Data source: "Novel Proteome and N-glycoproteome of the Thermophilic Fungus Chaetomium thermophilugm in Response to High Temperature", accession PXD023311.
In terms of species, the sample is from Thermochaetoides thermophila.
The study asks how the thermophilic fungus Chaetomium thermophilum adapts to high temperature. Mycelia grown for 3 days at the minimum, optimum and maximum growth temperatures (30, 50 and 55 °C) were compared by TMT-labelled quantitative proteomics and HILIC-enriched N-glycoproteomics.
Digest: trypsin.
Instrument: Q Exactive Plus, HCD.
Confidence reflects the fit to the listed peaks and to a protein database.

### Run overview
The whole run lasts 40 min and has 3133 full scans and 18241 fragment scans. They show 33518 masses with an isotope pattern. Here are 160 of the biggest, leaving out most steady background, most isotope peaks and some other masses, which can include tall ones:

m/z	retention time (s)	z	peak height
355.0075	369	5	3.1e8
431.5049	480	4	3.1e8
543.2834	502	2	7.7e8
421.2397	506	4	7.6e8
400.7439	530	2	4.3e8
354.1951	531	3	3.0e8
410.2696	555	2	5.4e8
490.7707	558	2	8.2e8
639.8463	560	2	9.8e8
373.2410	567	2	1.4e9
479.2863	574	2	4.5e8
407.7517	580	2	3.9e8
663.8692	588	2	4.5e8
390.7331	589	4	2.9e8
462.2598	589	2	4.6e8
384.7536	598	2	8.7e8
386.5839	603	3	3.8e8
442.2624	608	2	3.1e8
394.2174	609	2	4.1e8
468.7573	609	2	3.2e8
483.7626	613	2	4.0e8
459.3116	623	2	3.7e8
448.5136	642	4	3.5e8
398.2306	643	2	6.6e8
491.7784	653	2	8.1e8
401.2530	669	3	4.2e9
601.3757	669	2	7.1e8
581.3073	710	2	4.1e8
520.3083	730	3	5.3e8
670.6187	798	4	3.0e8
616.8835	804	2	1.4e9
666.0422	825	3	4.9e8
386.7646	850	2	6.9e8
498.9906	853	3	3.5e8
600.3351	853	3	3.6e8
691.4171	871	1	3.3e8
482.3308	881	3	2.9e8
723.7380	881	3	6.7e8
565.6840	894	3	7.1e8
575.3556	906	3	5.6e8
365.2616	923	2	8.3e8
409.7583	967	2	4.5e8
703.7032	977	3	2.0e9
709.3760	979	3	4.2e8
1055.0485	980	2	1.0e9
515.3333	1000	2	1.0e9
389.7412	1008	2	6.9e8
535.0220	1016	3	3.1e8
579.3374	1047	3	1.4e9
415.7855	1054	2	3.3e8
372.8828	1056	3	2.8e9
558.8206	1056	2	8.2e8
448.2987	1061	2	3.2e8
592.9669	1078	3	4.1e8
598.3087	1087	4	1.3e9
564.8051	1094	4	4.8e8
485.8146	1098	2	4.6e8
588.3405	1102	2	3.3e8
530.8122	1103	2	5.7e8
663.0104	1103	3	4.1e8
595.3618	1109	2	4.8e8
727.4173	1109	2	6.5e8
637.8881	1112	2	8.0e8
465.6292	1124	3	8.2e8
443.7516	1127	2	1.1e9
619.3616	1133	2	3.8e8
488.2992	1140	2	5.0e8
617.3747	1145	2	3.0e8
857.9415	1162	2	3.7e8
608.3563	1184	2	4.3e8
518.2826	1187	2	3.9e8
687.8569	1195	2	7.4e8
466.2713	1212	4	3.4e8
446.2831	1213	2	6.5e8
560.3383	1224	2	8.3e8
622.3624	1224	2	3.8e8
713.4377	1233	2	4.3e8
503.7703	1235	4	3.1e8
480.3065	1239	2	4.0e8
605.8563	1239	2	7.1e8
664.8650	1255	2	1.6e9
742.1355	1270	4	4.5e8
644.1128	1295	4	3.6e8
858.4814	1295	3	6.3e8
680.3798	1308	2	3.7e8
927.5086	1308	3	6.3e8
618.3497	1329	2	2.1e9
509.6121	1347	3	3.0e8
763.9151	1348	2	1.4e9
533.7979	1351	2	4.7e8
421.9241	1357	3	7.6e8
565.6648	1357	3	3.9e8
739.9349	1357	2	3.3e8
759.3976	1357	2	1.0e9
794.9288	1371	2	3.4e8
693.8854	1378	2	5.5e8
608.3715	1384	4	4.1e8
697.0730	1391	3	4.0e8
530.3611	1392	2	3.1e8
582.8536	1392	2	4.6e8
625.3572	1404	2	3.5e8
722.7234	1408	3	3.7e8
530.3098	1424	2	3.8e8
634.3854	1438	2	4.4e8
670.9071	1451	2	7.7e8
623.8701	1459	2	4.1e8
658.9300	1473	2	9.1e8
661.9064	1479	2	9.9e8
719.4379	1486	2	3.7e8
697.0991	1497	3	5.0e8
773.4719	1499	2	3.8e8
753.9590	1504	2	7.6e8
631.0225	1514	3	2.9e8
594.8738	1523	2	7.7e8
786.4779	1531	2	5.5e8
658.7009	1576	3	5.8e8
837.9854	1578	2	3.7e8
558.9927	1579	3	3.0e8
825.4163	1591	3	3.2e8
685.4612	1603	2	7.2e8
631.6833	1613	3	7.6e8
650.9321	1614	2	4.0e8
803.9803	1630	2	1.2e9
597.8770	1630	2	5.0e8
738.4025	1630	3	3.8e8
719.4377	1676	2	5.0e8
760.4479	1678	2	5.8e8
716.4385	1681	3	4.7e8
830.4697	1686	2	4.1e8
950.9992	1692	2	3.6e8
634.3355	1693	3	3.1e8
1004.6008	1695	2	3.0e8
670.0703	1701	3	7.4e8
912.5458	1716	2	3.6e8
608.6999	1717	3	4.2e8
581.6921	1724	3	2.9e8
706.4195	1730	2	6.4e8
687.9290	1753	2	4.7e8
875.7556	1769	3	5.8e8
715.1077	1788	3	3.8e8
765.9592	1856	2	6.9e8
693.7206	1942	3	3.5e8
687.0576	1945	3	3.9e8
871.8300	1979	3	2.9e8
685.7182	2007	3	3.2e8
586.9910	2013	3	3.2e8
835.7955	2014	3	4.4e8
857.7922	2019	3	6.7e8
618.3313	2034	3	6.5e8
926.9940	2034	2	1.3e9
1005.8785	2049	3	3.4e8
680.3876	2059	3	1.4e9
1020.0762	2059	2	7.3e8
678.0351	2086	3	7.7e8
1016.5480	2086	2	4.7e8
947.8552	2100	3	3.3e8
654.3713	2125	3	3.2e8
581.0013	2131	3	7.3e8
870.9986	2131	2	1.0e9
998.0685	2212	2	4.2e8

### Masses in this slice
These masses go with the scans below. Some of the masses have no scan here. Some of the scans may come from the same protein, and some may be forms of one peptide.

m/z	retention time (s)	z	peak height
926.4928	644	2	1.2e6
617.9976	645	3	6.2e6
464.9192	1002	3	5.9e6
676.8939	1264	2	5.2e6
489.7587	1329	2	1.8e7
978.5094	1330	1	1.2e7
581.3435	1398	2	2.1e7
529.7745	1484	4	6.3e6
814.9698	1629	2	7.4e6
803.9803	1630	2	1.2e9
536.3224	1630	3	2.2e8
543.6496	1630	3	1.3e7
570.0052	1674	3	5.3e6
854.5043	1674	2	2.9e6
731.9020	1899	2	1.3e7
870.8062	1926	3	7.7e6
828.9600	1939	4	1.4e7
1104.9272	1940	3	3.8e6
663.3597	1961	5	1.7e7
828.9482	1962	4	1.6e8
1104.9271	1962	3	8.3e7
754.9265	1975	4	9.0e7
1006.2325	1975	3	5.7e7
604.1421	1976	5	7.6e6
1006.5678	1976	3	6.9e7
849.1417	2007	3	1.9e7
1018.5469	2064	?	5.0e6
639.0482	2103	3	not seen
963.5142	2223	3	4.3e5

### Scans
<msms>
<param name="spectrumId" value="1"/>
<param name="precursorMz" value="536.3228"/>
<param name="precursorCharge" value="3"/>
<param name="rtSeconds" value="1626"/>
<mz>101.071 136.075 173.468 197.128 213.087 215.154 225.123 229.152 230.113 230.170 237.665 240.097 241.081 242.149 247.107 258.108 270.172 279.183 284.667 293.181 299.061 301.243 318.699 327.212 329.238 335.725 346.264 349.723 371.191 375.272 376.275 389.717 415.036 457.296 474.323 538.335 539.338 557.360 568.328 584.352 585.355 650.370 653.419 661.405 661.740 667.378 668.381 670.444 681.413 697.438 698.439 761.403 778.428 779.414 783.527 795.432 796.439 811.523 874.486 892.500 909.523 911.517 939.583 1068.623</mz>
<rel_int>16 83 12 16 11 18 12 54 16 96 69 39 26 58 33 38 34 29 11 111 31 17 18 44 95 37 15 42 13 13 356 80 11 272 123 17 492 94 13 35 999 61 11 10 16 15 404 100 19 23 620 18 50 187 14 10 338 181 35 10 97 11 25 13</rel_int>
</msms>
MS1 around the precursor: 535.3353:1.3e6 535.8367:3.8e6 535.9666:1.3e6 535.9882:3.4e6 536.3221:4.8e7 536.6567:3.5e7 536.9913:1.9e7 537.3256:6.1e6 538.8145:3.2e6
Putative peptide: [TMT6plex]-VQQILQEYK[TMT6plex] 0.99
Fragment annotation: 585.355: b3, 698.439: b4, 539.338: y2, 668.381: y3, 376.275: y1, 796.439: y4, 457.296: b2, 779.414: y4-17, 811.523: b5, 670.444: a4, 909.523: y5, 230.170: cleaved tag, 329.238: b1, 557.360: a3, 136.075: imm Y, 389.717: y4-18^2, 650.370: y3-18, 242.149: internal QI, 778.428: y4-18, 240.097: internal QE-18, 258.108: internal QE, 270.172: y2^2, 939.583: b6, 681.413: b4-17, 301.243: a1, 230.113: internal QE-28, 101.071: imm Q, 783.527: a5, 371.191: internal LQE, 568.328: b3-17, 1068.623: b7, 892.500: y5-17

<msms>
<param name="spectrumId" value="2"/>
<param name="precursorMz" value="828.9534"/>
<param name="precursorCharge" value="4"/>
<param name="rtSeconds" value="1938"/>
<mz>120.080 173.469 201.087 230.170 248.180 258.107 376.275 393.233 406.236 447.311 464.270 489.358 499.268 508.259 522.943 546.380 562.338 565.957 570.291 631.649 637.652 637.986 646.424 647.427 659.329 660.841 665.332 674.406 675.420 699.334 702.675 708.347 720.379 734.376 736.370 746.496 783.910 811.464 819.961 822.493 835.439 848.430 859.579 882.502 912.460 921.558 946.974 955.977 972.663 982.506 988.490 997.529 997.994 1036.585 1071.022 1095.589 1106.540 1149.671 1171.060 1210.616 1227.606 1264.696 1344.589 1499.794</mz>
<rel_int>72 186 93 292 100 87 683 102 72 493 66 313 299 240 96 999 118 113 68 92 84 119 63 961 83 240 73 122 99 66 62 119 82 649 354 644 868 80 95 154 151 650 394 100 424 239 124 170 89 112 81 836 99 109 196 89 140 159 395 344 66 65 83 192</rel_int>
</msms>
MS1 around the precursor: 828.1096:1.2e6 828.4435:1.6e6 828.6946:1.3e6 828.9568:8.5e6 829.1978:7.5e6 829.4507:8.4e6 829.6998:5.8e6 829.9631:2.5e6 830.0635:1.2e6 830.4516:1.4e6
Putative peptide: [TMT6plex]-YAPIHADPPEFVEQSTEAEILVTGIK[TMT6plex] 0.90
Fragment annotation: 546.380: y3, 647.427: y4, 783.910: b12^2, 997.529: b7, 376.275: y1, 848.430: b13^2, 734.376: b11^2, 746.496: y5, 912.460: b14^2, 1171.060: b19^2, 859.579: y6, 489.358: y2, 499.268: b7^2, 230.170: cleaved tag, 660.841: b10^2, 1071.022: b17^2, 955.977: b15^2, 1106.540: b18^2, 946.974: b15-18^2, 674.406: b4, 393.233: b1, 882.502: b6, 997.994: b16-17^2, 201.087: internal EA, 972.663: y7, 258.107: internal EQ, 811.464: b5, 120.080: imm F, 406.236: b5^2, 570.291: internal PPEFV, 464.270: b2, 699.334: internal PPEFVE, 1227.606: b20^2

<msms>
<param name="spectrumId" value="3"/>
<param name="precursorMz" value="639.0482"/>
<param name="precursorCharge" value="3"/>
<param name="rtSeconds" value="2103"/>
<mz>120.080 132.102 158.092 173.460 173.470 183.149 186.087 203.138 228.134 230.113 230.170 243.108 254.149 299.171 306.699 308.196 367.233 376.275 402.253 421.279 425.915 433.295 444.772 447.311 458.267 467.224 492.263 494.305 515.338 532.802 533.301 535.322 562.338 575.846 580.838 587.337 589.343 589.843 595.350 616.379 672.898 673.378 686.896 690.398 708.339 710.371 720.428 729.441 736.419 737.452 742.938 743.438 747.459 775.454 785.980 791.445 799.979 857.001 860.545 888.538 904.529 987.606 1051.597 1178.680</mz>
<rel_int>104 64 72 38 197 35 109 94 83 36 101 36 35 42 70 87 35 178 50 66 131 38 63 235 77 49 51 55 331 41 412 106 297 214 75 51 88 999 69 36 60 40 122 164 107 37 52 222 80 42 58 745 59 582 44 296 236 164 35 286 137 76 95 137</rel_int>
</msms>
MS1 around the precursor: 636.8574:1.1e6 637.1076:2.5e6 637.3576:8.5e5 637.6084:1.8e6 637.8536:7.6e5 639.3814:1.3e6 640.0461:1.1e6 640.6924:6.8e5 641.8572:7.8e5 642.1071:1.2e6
Putative peptide: [TMT6plex]-FDTDK[TMT6plex]LPPILNAL 0.99
Fragment annotation: 589.843: b6^2, 743.438: b9^2, 533.301: b5^2, 799.979: b10^2, 857.001: b11^2, 1178.680: b6, 686.896: b8^2, 708.339: b4, 535.322: internal PPILN, 120.080: imm F, 230.170: cleaved tag, 203.138: y2, 308.196: internal LPP, 580.838: b6-18^2, 421.279: internal LPPI, 132.102: y1, 720.428: y7-17, 492.263: b2, 299.171: y3-18, 737.452: y7

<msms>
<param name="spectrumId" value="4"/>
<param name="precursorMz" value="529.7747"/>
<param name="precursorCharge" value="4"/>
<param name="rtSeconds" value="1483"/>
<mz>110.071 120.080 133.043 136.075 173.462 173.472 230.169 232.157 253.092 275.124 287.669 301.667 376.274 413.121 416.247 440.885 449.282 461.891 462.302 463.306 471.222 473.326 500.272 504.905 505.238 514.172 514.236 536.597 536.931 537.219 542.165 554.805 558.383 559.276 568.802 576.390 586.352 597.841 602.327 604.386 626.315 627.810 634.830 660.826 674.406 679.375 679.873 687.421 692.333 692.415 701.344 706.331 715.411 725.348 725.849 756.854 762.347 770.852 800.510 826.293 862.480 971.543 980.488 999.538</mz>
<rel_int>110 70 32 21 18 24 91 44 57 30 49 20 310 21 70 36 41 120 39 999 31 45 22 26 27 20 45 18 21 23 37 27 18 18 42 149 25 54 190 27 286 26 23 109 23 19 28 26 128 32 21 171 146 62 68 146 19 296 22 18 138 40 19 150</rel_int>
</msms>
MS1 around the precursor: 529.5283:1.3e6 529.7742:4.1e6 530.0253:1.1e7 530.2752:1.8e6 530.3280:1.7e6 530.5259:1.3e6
Putative peptide: [TMT6plex]-WWLFHHDC[Carbamidomethyl]ELSK[TMT6plex] 0.99
Fragment annotation: 463.306: y2, 376.274: y1, 770.852: b9^2, 626.315: b7^2, 602.327: b2, 706.331: b8^2, 999.538: b5, 576.390: y3, 715.411: b3, 862.480: b4, 692.333: y9-18^2, 110.071: imm H, 230.169: cleaved tag, 120.080: imm F, 416.247: b1, 253.092: internal HD, 514.236: b9^3, 232.157: y2^2, 568.802: b6^2, 971.543: a5, 542.165: internal HDC[Carbamidomethyl]E, 133.043: imm C(cam), 471.222: b8^3, 275.124: internal HH, 627.810: y8^2, 687.421: a3, 537.219: internal FHHD, 500.272: b5^2, 413.121: internal HDC[Carbamidomethyl], 701.344: y9^2, 980.488: y6, 559.276: y7^2, 558.383: y3-18

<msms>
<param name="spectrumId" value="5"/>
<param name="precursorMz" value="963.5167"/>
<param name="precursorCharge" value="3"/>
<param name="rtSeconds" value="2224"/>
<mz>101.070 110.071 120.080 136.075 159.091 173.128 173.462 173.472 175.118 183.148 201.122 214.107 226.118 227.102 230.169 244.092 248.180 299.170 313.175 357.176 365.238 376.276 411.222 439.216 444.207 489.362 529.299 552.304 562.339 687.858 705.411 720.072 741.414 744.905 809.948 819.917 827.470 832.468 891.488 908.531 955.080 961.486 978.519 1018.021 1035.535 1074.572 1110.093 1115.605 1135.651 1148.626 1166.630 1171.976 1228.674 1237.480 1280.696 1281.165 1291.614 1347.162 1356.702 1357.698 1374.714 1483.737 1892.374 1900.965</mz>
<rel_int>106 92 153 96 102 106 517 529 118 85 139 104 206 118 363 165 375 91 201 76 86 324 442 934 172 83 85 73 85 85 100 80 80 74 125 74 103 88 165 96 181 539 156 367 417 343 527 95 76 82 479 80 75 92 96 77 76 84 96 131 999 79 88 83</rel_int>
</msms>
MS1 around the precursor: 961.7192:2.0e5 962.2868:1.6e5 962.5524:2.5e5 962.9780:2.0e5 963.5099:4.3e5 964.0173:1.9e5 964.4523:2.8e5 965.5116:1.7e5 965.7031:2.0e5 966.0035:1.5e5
Putative peptide: SLQDIIAILGMDELSEADK[TMT6plex]LTVER 0.90
Fragment annotation: 961.486: y15^2, 1110.093: y18^2, 1166.630: y19^2, 1018.021: y16^2, 230.169: cleaved tag, 1074.572: y17^2, 444.207: b4, 201.122: b2, 1357.698: b23^2, 809.948: y12^2, 175.118: y1, 101.070: imm Q, 173.128: a2, 1280.696: y21^2, 741.414: b7, 357.176: internal LQD

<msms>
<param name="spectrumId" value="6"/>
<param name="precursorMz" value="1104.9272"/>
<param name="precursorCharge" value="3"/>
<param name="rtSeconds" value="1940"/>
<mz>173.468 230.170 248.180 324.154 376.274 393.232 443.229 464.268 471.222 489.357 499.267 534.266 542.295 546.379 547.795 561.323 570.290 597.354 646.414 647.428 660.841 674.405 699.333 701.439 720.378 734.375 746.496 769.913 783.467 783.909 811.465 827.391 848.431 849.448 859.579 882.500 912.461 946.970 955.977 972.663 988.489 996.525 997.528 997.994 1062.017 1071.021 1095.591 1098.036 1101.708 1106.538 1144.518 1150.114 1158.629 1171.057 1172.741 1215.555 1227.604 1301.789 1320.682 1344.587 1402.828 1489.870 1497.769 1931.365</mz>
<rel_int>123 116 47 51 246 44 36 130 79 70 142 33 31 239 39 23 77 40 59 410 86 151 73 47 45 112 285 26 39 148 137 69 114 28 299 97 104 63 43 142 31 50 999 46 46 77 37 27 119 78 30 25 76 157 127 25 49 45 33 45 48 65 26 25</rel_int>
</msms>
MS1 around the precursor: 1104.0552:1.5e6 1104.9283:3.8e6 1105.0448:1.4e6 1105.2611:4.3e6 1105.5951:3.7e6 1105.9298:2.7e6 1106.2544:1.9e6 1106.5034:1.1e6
The same neutral mass as scan 2, in a different charge state and at about the same time. The peaks in common include that scan's b20^2, y1, y2, y3, y4, y5, y6 and y7.
Putative peptide: [TMT6plex]-YAPIHADPPEFVEQSTEAEILVTGIK[TMT6plex] 0.99
Fragment annotation: 997.528: b7, 647.428: y4, 859.579: y6, 746.496: y5, 376.274: y1, 546.379: y3, 1171.057: b19^2, 674.405: b4, 783.909: b12^2, 499.267: b7^2, 972.663: y7, 811.465: b5, 464.268: b2, 1172.741: y9, 1101.708: y8, 230.170: cleaved tag, 848.431: b13^2, 734.375: b11^2, 912.461: b14^2, 882.500: b6, 660.841: b10^2, 471.222: internal PPEF, 1106.538: b18^2, 570.290: internal PPEFV, 1071.021: b17^2, 1158.629: y19^2, 699.333: internal PPEFVE, 489.357: y2, 1489.870: y12, 946.970: b15-18^2, 646.414: a4, 324.154: internal PPE, 1227.604: b20^2, 1402.828: y11, 997.994: b16-17^2, 1062.017: b17-18^2, 1301.789: y10, 393.232: b1, 955.977: b15^2, 547.795: b8^2, 783.467: a5, 1320.682: b10, 534.266: internal PIHAD, 1098.036: b18-17^2, 1150.114: y19-17^2, 561.323: b3

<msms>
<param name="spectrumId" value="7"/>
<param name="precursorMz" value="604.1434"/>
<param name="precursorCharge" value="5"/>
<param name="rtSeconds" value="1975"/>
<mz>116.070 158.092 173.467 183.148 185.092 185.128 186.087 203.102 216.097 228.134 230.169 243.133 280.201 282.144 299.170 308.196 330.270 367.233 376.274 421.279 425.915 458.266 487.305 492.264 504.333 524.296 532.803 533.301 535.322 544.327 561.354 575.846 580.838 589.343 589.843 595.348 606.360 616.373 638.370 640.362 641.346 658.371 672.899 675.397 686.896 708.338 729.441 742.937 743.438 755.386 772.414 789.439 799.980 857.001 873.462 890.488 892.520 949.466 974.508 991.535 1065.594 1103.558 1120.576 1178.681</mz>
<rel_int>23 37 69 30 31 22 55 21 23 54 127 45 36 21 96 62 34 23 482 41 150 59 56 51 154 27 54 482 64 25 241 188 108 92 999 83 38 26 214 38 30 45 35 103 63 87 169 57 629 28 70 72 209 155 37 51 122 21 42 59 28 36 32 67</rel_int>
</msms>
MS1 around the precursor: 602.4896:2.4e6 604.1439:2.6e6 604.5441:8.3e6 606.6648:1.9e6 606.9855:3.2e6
Compared with scan 3, this peptide measures about 1101.56 Da heavier. The peaks in common include that scan's b4, b5^2, b6, b6^2, b8^2, b9^2, b10^2 and b11^2.
Putative peptide: [TMT6plex]-FDTDK[TMT6plex]LPPILNALETTNNGQK[TMT6plex] 0.99
Fragment annotation: 589.843: b6^2, 743.438: b9^2, 376.274: y1, 533.301: b5^2, 561.354: y3, 638.370: b7^2, 799.980: b10^2, 857.001: b11^2, 504.333: y2, 230.169: cleaved tag, 892.520: b12^2, 580.838: b6-18^2, 675.397: y4, 299.170: internal LNA, 708.338: b4, 789.439: y5, 772.414: y5-17, 1178.681: b6, 535.322: internal PPILN, 686.896: b8^2, 308.196: internal LPP, 991.535: y7, 487.305: y2-17, 186.087: internal NA, 228.134: internal LN, 492.264: b2, 890.488: y6, 658.371: y4-17, 243.133: internal LE, 974.508: y7-17, 421.279: internal LPPI, 606.360: internal PPILNA, 873.462: y6-17, 158.092: internal NA-28, 1103.558: y8-17, 1120.576: y8, 185.092: internal TT-18, 1065.594: b5, 524.296: b5-18^2, 544.327: y3-17, 216.097: internal TN, 185.128: internal AL, 203.102: internal TT

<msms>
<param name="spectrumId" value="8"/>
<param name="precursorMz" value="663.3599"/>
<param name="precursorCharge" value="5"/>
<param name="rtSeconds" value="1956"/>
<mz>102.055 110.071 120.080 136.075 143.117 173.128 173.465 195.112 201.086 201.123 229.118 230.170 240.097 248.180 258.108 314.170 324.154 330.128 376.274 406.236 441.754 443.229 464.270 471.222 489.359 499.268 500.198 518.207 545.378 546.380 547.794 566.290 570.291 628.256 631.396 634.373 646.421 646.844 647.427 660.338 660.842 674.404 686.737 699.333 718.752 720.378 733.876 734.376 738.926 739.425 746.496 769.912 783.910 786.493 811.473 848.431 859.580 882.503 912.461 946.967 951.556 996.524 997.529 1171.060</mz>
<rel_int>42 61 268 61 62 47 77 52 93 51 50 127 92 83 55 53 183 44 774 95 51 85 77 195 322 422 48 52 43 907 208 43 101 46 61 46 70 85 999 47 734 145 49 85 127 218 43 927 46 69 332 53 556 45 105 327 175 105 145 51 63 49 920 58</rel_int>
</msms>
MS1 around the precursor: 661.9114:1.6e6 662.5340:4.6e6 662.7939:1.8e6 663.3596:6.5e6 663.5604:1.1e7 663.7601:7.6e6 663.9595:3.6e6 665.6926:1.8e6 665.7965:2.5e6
Same neutral mass as scan 6, at another charge and at about the same time. Recurring here: scan 6's b14^2, b19^2, y1, y2, y3, y4, y5 and y6.
Putative peptide: [TMT6plex]-YAPIHADPPEFVEQSTEAEILVTGIK[TMT6plex] 0.99
Fragment annotation: 647.427: y4, 734.376: b11^2, 997.529: b7, 546.380: y3, 376.274: y1, 660.842: b10^2, 783.910: b12^2, 499.268: b7^2, 746.496: y5, 848.431: b13^2, 489.359: y2, 120.080: imm F, 547.794: b8^2, 471.222: internal PPEF, 324.154: internal PPE, 859.580: y6, 674.404: b4, 912.461: b14^2, 230.170: cleaved tag, 882.503: b6, 570.291: internal PPEFV, 406.236: b5^2, 201.086: internal EA, 240.097: internal EQ-18, 699.333: internal PPEFVE, 464.270: b2, 136.075: imm Y, 110.071: imm H, 1171.060: b19^2, 258.108: internal EQ, 314.170: internal AEI, 195.112: internal PP, 946.967: b15-18^2, 201.123: internal VT, 441.754: b6^2, 229.118: internal VE, 173.128: internal VT-28, 330.128: internal EAE, 102.055: imm E

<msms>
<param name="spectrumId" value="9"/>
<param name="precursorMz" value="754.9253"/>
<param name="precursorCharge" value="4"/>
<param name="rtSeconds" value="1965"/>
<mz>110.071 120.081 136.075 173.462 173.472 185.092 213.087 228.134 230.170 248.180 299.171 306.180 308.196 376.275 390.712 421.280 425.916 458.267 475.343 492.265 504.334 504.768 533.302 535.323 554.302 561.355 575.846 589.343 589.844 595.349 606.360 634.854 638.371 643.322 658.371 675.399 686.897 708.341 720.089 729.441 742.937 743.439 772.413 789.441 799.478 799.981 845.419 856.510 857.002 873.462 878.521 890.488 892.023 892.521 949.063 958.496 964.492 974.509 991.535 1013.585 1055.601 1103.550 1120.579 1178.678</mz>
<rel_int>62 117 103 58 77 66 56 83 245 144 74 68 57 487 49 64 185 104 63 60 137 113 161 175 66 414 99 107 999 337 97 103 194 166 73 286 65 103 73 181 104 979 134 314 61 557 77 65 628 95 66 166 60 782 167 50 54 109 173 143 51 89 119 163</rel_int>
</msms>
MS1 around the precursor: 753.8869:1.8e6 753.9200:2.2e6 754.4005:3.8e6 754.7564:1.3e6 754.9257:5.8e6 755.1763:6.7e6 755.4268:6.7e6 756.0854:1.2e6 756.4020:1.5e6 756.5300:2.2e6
The same neutral mass as scan 7, in a different charge state and at about the same time. Recurring here: scan 7's y1, y2, y3, y4, y5, y6, y7 and y8.
Putative peptide: [TMT6plex]-FDTDK[TMT6plex]LPPILNALETTNNGQK[TMT6plex] 0.99
Fragment annotation: 589.844: b6^2, 743.439: b9^2, 892.521: b12^2, 857.002: b11^2, 799.981: b10^2, 376.275: y1, 561.355: y3, 789.441: y5, 675.399: y4, 230.170: cleaved tag, 638.371: b7^2, 535.323: internal PPILN, 991.535: y7, 949.063: b13^2, 890.488: y6, 1178.678: b6, 533.302: b5^2, 1013.585: b14^2, 504.334: y2, 772.413: y5-17, 1120.579: y8, 120.081: imm F, 974.509: y7-17, 708.341: b4, 606.360: internal PPILNA, 873.462: y6-17, 1103.550: y8-17, 228.134: internal LN, 299.171: internal LNA, 658.371: y4-17, 686.897: b8^2, 421.280: internal LPPI, 492.265: b2, 308.196: internal LPP, 1055.601: b15-17^2

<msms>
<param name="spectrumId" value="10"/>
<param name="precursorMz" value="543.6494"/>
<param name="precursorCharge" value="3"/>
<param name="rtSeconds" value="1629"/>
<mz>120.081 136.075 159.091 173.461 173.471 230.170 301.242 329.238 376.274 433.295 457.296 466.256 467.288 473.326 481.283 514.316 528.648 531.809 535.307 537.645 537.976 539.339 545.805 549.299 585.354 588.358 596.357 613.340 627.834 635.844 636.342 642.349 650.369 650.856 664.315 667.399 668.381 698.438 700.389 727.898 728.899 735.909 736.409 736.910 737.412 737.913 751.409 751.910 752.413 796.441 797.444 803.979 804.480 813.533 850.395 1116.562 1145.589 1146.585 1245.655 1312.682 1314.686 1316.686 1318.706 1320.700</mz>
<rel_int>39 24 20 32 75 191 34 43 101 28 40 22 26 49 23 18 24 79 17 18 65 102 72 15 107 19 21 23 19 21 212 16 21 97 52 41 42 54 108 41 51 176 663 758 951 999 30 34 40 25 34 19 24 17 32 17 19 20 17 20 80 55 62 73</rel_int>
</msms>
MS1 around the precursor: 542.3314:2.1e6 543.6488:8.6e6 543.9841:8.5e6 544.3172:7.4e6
Putative peptide: unassigned

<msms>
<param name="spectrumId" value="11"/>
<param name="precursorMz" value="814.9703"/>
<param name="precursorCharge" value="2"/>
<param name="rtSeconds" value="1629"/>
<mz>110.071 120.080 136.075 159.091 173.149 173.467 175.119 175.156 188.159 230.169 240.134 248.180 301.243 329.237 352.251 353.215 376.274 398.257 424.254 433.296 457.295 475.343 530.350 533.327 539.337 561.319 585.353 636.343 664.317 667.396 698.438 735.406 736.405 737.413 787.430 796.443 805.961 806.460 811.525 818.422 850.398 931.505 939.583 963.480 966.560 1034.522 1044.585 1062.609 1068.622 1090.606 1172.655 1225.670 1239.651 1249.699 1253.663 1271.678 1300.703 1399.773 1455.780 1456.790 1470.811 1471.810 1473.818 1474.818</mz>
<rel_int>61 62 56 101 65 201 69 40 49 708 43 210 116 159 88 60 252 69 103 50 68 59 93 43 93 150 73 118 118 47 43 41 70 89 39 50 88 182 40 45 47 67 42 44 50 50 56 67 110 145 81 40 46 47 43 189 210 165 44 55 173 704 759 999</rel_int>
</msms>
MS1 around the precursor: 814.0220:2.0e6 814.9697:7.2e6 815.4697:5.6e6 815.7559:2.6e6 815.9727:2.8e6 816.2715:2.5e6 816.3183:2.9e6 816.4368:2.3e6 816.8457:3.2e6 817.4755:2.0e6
Relative to scan 1, the neutral mass is about 21.98 Da heavier. Recurring here: scan 1's b1, b2, b3, b4, b5, b6, y1 and y2. Moved by the same mass: scan 1's b7 to 1090.606, y4 to 818.422, y5 to 931.505.
Putative peptide: [TMT6plex]-VQQILQEYK[TMT6plex] and a sodium ion in place of a proton (+21.982 Da), position not fixed by the fragments 0.90
Fragment annotation: 230.169: cleaved tag, 376.274: y1, 1300.703: y8, 806.460: p-17^2, 329.237: b1, 1090.606: b7, 301.243: a1, 539.337: y2, 805.961: p-18^2, 1172.655: y7, 585.353: b3, 457.295: b2, 931.505: y5, 1062.609: a7, 1044.585: y6, 136.075: imm Y, 818.422: y4, 698.438: b4, 1253.663: b8, 939.583: b6, 1225.670: a8, 811.525: b5

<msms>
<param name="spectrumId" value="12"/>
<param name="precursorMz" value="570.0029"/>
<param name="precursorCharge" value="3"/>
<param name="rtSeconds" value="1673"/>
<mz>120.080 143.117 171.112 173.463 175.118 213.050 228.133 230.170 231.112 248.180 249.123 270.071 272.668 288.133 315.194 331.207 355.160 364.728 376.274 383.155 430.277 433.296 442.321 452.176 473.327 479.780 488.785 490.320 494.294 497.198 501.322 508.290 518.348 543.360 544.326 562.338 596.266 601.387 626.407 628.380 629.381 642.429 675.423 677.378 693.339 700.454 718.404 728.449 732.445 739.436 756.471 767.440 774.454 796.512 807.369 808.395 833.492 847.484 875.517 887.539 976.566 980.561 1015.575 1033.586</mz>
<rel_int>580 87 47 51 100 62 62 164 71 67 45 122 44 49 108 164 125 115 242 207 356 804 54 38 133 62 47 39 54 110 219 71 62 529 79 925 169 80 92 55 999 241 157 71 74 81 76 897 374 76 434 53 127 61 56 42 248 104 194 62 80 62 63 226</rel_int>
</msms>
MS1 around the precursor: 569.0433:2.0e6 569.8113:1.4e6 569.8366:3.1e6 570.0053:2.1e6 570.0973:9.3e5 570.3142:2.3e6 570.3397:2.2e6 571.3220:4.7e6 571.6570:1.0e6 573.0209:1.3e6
Putative peptide: [TMT6plex]-TVAQVFTGIEGK[TMT6plex] 0.99
Fragment annotation: 629.381: b4, 562.338: y3, 728.449: b5, 433.296: y2, 120.080: imm F, 732.445: y5, 833.492: y6, 376.274: y1, 1033.586: b8, 501.322: b3, 875.517: b6, 230.170: cleaved tag, 675.423: y4, 473.327: a3, 143.117: internal VA-28, 700.454: a5, 601.387: a4, 976.566: b7, 544.326: y3-18, 231.112: internal FT-18, 1015.575: b8-18, 980.561: y7, 228.133: internal QV, 171.112: internal VA, 249.123: internal FT, 272.668: y3-18^2

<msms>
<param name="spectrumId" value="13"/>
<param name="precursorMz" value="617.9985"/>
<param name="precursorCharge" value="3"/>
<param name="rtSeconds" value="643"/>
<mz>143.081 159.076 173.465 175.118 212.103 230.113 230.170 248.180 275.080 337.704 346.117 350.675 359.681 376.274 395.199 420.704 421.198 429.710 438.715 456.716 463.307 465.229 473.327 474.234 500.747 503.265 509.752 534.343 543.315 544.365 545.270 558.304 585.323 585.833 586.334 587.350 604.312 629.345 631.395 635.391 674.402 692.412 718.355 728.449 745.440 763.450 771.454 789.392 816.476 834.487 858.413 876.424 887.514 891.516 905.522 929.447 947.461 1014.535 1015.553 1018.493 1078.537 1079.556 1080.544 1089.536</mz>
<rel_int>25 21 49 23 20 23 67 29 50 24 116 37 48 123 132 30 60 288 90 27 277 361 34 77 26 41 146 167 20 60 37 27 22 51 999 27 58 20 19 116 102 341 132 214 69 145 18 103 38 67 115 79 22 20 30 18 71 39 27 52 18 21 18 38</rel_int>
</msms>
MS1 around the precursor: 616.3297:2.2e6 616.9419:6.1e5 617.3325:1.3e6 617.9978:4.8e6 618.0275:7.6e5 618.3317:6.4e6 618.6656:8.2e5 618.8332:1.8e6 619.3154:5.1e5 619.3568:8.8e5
Putative peptide: [TMT6plex]-DASTNASAAAAGTASK[TMT6plex] 0.99
Fragment annotation: 692.412: y5, 463.307: y2, 534.343: y3, 763.450: y6, 718.355: b5, 376.274: y1, 635.391: y4, 858.413: b7-18, 789.392: b6, 674.402: y5-18, 876.424: b7, 947.461: b8, 745.440: y6-18, 834.487: y7, 230.170: cleaved tag, 604.312: b4, 1018.493: b9, 503.265: b3, 816.476: y7-18, 1089.536: b10, 905.522: y8, 337.704: y5-18^2, 230.113: internal ASA, 887.514: y8-18, 212.103: internal ASA-18, 929.447: b8-18

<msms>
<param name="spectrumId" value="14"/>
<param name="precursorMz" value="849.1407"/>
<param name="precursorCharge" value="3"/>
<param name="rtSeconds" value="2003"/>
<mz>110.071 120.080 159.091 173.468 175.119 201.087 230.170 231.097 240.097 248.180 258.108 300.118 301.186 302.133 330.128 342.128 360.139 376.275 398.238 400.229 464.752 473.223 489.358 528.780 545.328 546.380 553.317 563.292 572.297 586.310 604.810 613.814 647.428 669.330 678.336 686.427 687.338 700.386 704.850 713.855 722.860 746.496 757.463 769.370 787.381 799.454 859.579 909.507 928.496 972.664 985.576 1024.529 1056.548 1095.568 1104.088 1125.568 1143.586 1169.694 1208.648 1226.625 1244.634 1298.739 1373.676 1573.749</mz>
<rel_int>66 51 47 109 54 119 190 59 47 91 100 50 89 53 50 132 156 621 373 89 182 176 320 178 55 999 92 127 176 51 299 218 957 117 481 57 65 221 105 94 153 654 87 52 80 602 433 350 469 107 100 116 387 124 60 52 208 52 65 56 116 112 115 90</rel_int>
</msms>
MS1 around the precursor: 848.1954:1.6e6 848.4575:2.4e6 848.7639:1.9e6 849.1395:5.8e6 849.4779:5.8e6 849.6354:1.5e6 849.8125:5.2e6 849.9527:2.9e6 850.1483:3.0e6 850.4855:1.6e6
Relative to scan 6, this peptide measures about 767.36 Da lighter. Shared peaks include scan 6's y1, y2, y3, y4, y5, y6 and y7. Moved by the same mass: that scan's b10 to 553.317 (b3 here).
Putative peptide: [TMT6plex]-PPEFVEQSTEAEILVTGIK[TMT6plex] 0.99
Fragment annotation: 546.380: y3, 647.428: y4, 746.496: y5, 376.275: y1, 799.454: b5, 928.496: b6, 859.579: y6, 1056.548: b7, 489.358: y2, 700.386: b4, 1143.586: b8, 230.170: cleaved tag, 201.087: internal EA, 1244.634: b9, 1373.676: b10, 972.664: y7, 258.108: internal EQ, 553.317: b3, 1573.749: b12, 231.097: internal TE, 1226.625: b9-18, 302.133: internal TEA, 1125.568: b8-18, 120.080: imm F, 330.128: internal EAE, 240.097: internal EQ-18

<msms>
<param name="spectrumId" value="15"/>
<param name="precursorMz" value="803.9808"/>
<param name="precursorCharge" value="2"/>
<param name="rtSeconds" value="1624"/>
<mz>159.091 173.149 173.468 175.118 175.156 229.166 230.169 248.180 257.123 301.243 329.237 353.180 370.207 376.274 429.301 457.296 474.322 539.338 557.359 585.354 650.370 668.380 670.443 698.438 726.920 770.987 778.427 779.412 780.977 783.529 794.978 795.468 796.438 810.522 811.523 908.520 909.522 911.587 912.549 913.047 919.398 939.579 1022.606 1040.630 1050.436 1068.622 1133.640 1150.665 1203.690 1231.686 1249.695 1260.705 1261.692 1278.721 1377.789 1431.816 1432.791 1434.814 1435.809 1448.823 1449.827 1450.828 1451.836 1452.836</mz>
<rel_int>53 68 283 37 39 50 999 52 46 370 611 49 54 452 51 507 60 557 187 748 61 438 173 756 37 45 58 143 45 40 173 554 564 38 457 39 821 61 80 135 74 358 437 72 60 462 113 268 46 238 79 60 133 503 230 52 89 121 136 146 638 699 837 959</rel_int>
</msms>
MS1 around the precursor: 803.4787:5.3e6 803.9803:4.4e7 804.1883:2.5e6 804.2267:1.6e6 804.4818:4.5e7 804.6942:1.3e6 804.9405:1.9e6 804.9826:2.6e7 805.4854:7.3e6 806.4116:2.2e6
The same neutral mass as scan 1, at another charge and at about the same time. Shared peaks include that scan's b5, b6, b7, y1, y2, y3, y4 and y5.
Putative peptide: [TMT6plex]-VQQILQEYK[TMT6plex] 0.99
Fragment annotation: 230.169: cleaved tag, 909.522: y5, 698.438: b4, 585.354: b3, 329.237: b1, 796.438: y4, 539.338: y2, 795.468: p-17^2, 457.296: b2, 1278.721: y8, 1068.622: b7, 811.523: b5, 376.274: y1, 668.380: y3, 1022.606: y6, 301.243: a1, 939.579: b6, 1150.665: y7, 1231.686: b8, 557.359: a3, 794.978: p-18^2, 670.443: a4, 779.412: y4-17, 1261.692: y8-17, 1133.640: y7-17, 1040.630: a7, 911.587: a6, 650.370: y3-18, 1260.705: y8-18, 778.427: y4-18, 370.207: internal QQI, 429.301: a2, 257.123: internal QQ, 1203.690: a8, 783.529: a5

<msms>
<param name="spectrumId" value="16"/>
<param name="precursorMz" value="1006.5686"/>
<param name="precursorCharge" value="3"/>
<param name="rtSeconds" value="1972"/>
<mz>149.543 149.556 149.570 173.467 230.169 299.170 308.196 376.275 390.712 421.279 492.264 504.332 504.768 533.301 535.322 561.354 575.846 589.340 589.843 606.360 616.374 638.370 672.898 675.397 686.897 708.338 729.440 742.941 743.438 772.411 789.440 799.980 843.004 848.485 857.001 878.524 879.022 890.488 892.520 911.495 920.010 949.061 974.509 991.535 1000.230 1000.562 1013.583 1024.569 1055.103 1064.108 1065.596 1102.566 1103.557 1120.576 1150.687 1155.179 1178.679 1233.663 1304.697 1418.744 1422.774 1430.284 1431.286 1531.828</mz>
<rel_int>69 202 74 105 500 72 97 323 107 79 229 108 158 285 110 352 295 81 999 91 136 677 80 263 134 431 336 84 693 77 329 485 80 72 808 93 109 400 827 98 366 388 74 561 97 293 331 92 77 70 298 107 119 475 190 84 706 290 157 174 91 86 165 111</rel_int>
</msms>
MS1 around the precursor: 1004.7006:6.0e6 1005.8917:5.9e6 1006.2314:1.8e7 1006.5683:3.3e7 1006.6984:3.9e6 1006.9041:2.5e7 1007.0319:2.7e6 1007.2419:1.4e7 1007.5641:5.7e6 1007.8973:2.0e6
Putative peptide: [TMT6plex]-FDTDK[TMT6plex]LPPILNALETTNNGQK[TMT6plex] selected as M+1 0.99
Fragment annotation: 589.843: b6^2, 892.520: b12^2, 857.001: b11^2, 1178.679: b6, 743.438: b9^2, 638.370: b7^2, 991.535: y7, 230.169: cleaved tag, 799.980: b10^2, 1120.576: y8, 708.338: b4, 890.488: y6, 949.061: b13^2, 920.010: y15^2, 561.354: y3, 1013.583: b14^2, 789.440: y5, 376.275: y1, 1065.596: b5, 1000.562: p-17^3, 1233.663: y9, 533.301: b5^2, 675.397: y4, 492.264: b2, 1150.687: a6, 1418.744: y11, 1304.697: y10, 686.897: b8^2, 1103.557: y8-17, 1531.828: y12, 535.322: internal PPILN, 504.332: y2, 1102.566: y8-18, 911.495: y15-17^2, 308.196: internal LPP, 1000.230: p-18^3, 606.360: internal PPILNA, 1155.179: y17^2, 421.279: internal LPPI, 1055.103: b15-18^2, 772.411: y5-17, 974.509: y7-17, 299.170: internal LNA, 848.485: b11-17^2, 1064.108: b15^2

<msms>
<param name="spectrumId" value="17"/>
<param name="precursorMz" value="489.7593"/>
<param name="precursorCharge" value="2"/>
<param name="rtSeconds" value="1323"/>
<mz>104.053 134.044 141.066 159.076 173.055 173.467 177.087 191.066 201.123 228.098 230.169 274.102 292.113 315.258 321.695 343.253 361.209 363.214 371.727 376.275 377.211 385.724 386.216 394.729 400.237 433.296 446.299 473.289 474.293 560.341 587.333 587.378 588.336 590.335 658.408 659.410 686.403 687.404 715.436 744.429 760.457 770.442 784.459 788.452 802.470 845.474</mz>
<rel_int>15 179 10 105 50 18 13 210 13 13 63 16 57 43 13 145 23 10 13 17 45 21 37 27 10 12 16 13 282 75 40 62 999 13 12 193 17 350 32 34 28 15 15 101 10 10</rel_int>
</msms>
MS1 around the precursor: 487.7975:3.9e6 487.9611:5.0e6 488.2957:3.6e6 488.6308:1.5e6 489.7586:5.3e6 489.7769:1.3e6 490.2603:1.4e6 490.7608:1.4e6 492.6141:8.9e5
Putative peptide: [TMT6plex]-IMNVTGD 0.99
Fragment annotation: 588.336: b3, 687.404: b4, 474.293: b2, 191.066: y2, 659.410: a4, 134.044: y1, 343.253: b1, 159.076: internal TG, 788.452: b5, 560.341: a3, 230.169: cleaved tag, 292.113: y3, 173.055: y2-18, 315.258: a1, 760.457: a5, 446.299: a2, 274.102: y3-18, 104.053: imm M, 770.442: b5-18, 201.123: internal VT, 845.474: b6, 141.066: internal TG-18

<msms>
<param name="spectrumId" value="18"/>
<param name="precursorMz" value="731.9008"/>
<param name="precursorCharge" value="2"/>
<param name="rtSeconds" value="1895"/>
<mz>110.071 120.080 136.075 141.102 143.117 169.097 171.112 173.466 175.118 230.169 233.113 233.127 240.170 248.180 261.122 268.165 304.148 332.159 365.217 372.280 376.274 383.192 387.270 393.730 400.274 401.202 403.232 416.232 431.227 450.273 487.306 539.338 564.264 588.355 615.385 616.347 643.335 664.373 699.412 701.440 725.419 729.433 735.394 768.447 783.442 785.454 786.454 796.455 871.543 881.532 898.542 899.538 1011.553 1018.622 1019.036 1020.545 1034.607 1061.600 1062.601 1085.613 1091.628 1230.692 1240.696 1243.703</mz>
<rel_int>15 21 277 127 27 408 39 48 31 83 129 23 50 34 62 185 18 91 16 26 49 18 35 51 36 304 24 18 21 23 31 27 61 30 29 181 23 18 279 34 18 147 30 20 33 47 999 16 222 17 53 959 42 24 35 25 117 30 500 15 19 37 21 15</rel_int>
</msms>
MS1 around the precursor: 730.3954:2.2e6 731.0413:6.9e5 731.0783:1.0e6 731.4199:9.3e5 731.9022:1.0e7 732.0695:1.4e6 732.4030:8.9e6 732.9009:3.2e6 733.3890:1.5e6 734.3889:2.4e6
Putative peptide: [TMT6plex]-GISELGIYPAVD 0.99
Fragment annotation: 786.454: b6, 899.538: b7, 1062.601: b8, 169.097: internal PA, 401.202: y4, 136.075: imm Y, 871.543: a7, 268.165: internal PAV, 616.347: b4, 729.433: b5, 233.113: y2, 141.102: internal PA-28, 1034.607: a8, 332.159: internal YPA, 230.169: cleaved tag, 261.122: internal YP, 564.264: y5, 171.112: internal LG, 1230.692: b10, 400.274: b2, 701.440: a5, 487.306: b3, 588.355: a4, 143.117: internal LG-28, 372.280: a2, 233.127: internal YP-28, 431.227: internal GIYP, 768.447: b6-18, 383.192: y4-18, 304.148: y3, 881.532: b7-18

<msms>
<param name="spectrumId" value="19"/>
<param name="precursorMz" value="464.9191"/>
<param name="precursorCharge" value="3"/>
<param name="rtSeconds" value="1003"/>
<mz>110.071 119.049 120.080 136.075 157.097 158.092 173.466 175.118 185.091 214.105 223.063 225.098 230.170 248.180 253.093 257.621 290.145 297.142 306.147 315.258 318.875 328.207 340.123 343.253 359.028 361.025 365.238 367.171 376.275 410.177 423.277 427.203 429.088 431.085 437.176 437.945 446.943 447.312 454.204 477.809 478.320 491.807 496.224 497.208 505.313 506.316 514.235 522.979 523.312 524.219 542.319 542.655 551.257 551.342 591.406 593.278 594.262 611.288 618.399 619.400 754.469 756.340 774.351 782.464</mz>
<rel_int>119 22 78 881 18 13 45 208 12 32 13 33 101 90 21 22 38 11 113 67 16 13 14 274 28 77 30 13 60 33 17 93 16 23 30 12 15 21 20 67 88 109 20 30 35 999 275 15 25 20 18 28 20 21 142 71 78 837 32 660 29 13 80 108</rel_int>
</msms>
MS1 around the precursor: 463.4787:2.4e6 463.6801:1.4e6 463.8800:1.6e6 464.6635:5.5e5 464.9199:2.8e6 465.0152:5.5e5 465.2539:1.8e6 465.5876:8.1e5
Putative peptide: [TMT6plex]-IYIYPSHDR 0.99
Fragment annotation: 506.316: b2, 136.075: imm Y, 611.288: y5, 619.400: b3, 514.235: y4, 343.253: b1, 175.118: y1, 591.406: a3, 110.071: imm H, 306.147: y5^2, 782.464: b4, 230.170: cleaved tag, 427.203: y3, 478.320: a2, 774.351: y6, 594.262: y5-17, 593.278: y5-18, 315.258: a1, 290.145: y2, 225.098: internal SH, 410.177: y3-17, 214.105: y3^2, 497.208: y4-17, 437.176: internal PSHD, 754.469: a4, 257.621: y4^2, 253.093: internal HD, 496.224: y4-18, 157.097: internal PS-28, 340.123: internal SHD, 756.340: y6-18, 158.092: y1-17, 185.091: internal PS, 297.142: y5-18^2

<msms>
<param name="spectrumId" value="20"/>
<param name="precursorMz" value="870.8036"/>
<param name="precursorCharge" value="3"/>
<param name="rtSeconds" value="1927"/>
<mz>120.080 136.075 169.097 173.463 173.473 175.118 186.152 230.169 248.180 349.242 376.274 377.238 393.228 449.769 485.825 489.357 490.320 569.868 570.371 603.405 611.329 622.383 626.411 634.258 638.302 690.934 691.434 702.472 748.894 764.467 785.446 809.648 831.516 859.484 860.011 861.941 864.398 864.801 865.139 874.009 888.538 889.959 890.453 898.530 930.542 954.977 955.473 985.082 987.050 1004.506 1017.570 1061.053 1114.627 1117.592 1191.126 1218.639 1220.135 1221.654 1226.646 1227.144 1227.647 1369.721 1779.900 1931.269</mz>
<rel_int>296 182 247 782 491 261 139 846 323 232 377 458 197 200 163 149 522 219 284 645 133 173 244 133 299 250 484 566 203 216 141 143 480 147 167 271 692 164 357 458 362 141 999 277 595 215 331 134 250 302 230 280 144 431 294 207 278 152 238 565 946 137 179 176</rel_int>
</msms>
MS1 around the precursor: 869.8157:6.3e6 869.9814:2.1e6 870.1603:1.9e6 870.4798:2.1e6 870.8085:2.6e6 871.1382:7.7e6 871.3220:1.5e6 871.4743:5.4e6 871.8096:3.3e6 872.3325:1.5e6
Putative peptide: [TMT6plex]-FILVEGPEQFK[TMT6plex]PEYWNR 0.99
Fragment annotation: 890.453: y12^2, 230.169: cleaved tag, 864.398: y6, 603.405: b3, 702.472: b4, 490.320: b2, 831.516: b5, 377.238: b1, 874.009: b11^2, 1117.592: y16^2, 888.538: b6, 865.139: p-17^3, 955.473: y13^2+i, 1004.506: y14^2, 638.302: y4, 120.080: imm F, 1061.053: y15^2, 861.941: y11^2, 175.118: y1, 987.050: b13^2, 349.242: a1, 954.977: y13^2, 748.894: y9^2, 136.075: imm Y, 1779.900: y12, 864.801: p-18^3, 1221.654: y7, 859.484: internal PEQFK[TMT6plex], 1114.627: b8, 611.329: y7^2

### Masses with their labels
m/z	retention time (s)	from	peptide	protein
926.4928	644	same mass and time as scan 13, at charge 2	[TMT6plex]-DASTNASAAAAGTASK[TMT6plex]	Cell division control protein 73 C-terminal domain-containing protein (G0S5J5)
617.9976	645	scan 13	[TMT6plex]-DASTNASAAAAGTASK[TMT6plex]	Cell division control protein 73 C-terminal domain-containing protein (G0S5J5)
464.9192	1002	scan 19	[TMT6plex]-IYIYPSHDR	Xylosidase-like protein (G0S0W1)
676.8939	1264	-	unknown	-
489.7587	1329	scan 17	[TMT6plex]-IMNVTGD	ATP synthase subunit beta (G0RYC9)
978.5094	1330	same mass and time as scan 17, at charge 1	[TMT6plex]-IMNVTGD	ATP synthase subunit beta (G0RYC9)
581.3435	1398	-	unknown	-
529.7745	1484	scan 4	[TMT6plex]-WWLFHHDC[Carbamidomethyl]ELSK[TMT6plex]	Xylosidase-like protein (G0S0W1)
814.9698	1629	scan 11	[TMT6plex]-VQQILQEYK[TMT6plex] plus a sodium ion in place of a proton (+21.982 Da), site not determined	ATP synthase subunit beta (G0RYC9)
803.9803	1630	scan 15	[TMT6plex]-VQQILQEYK[TMT6plex]	ATP synthase subunit beta (G0RYC9)
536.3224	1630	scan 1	[TMT6plex]-VQQILQEYK[TMT6plex]	ATP synthase subunit beta (G0RYC9)
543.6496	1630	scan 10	unknown	-
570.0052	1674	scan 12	[TMT6plex]-TVAQVFTGIEGK[TMT6plex]	ATP synthase subunit beta (G0RYC9)
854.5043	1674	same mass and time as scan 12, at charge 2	[TMT6plex]-TVAQVFTGIEGK[TMT6plex]	ATP synthase subunit beta (G0RYC9)
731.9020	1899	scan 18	[TMT6plex]-GISELGIYPAVD	ATP synthase subunit beta (G0RYC9)
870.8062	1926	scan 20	[TMT6plex]-FILVEGPEQFK[TMT6plex]PEYWNR	Cell division control protein 73 C-terminal domain-containing protein (G0S5J5)
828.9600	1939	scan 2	[TMT6plex]-YAPIHADPPEFVEQSTEAEILVTGIK[TMT6plex]	ATP synthase subunit beta (G0RYC9)
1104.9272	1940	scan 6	[TMT6plex]-YAPIHADPPEFVEQSTEAEILVTGIK[TMT6plex]	ATP synthase subunit beta (G0RYC9)
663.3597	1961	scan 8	[TMT6plex]-YAPIHADPPEFVEQSTEAEILVTGIK[TMT6plex]	ATP synthase subunit beta (G0RYC9)
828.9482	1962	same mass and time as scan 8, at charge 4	[TMT6plex]-YAPIHADPPEFVEQSTEAEILVTGIK[TMT6plex]	ATP synthase subunit beta (G0RYC9)
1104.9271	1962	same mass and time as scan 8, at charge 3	[TMT6plex]-YAPIHADPPEFVEQSTEAEILVTGIK[TMT6plex]	ATP synthase subunit beta (G0RYC9)
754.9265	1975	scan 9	[TMT6plex]-FDTDK[TMT6plex]LPPILNALETTNNGQK[TMT6plex]	ATP synthase subunit beta (G0RYC9)
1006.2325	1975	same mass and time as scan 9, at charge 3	[TMT6plex]-FDTDK[TMT6plex]LPPILNALETTNNGQK[TMT6plex]	ATP synthase subunit beta (G0RYC9)
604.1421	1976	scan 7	[TMT6plex]-FDTDK[TMT6plex]LPPILNALETTNNGQK[TMT6plex]	ATP synthase subunit beta (G0RYC9)
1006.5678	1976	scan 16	[TMT6plex]-FDTDK[TMT6plex]LPPILNALETTNNGQK[TMT6plex] selected as M+1	ATP synthase subunit beta (G0RYC9)
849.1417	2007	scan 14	[TMT6plex]-PPEFVEQSTEAEILVTGIK[TMT6plex]	ATP synthase subunit beta (G0RYC9)
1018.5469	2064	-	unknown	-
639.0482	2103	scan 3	[TMT6plex]-FDTDK[TMT6plex]LPPILNAL	ATP synthase subunit beta (G0RYC9)
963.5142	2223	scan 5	SLQDIIAILGMDELSEADK[TMT6plex]LTVER	ATP synthase subunit beta (G0RYC9)

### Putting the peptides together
- Scans 1, 2, 3, 5, 6, 7, 8, 9, 11, 12, 14, 15, 16, 17 and 18: 9 peptides of ATP synthase subunit beta (CTHT_0006240, G0RYC9, Chaetomium thermophilum). These scans cover residues 67-87, 137-143, 156-181, 380-391, 416-448 and 461-472 of its 524 residues.
- Scans 4 and 19: 2 peptides of Xylosidase-like protein (CTHT_0011440, G0S0W1, Chaetomium thermophilum). These scans cover residues 22-30 and 289-300 of its 327 residues.
- Scans 13 and 20: 2 peptides of Cell division control protein 73 C-terminal domain-containing protein (CTHT_0033180, G0S5J5, Chaetomium thermophilum). These scans cover residues 135-150 and 290-306 of its 409 residues.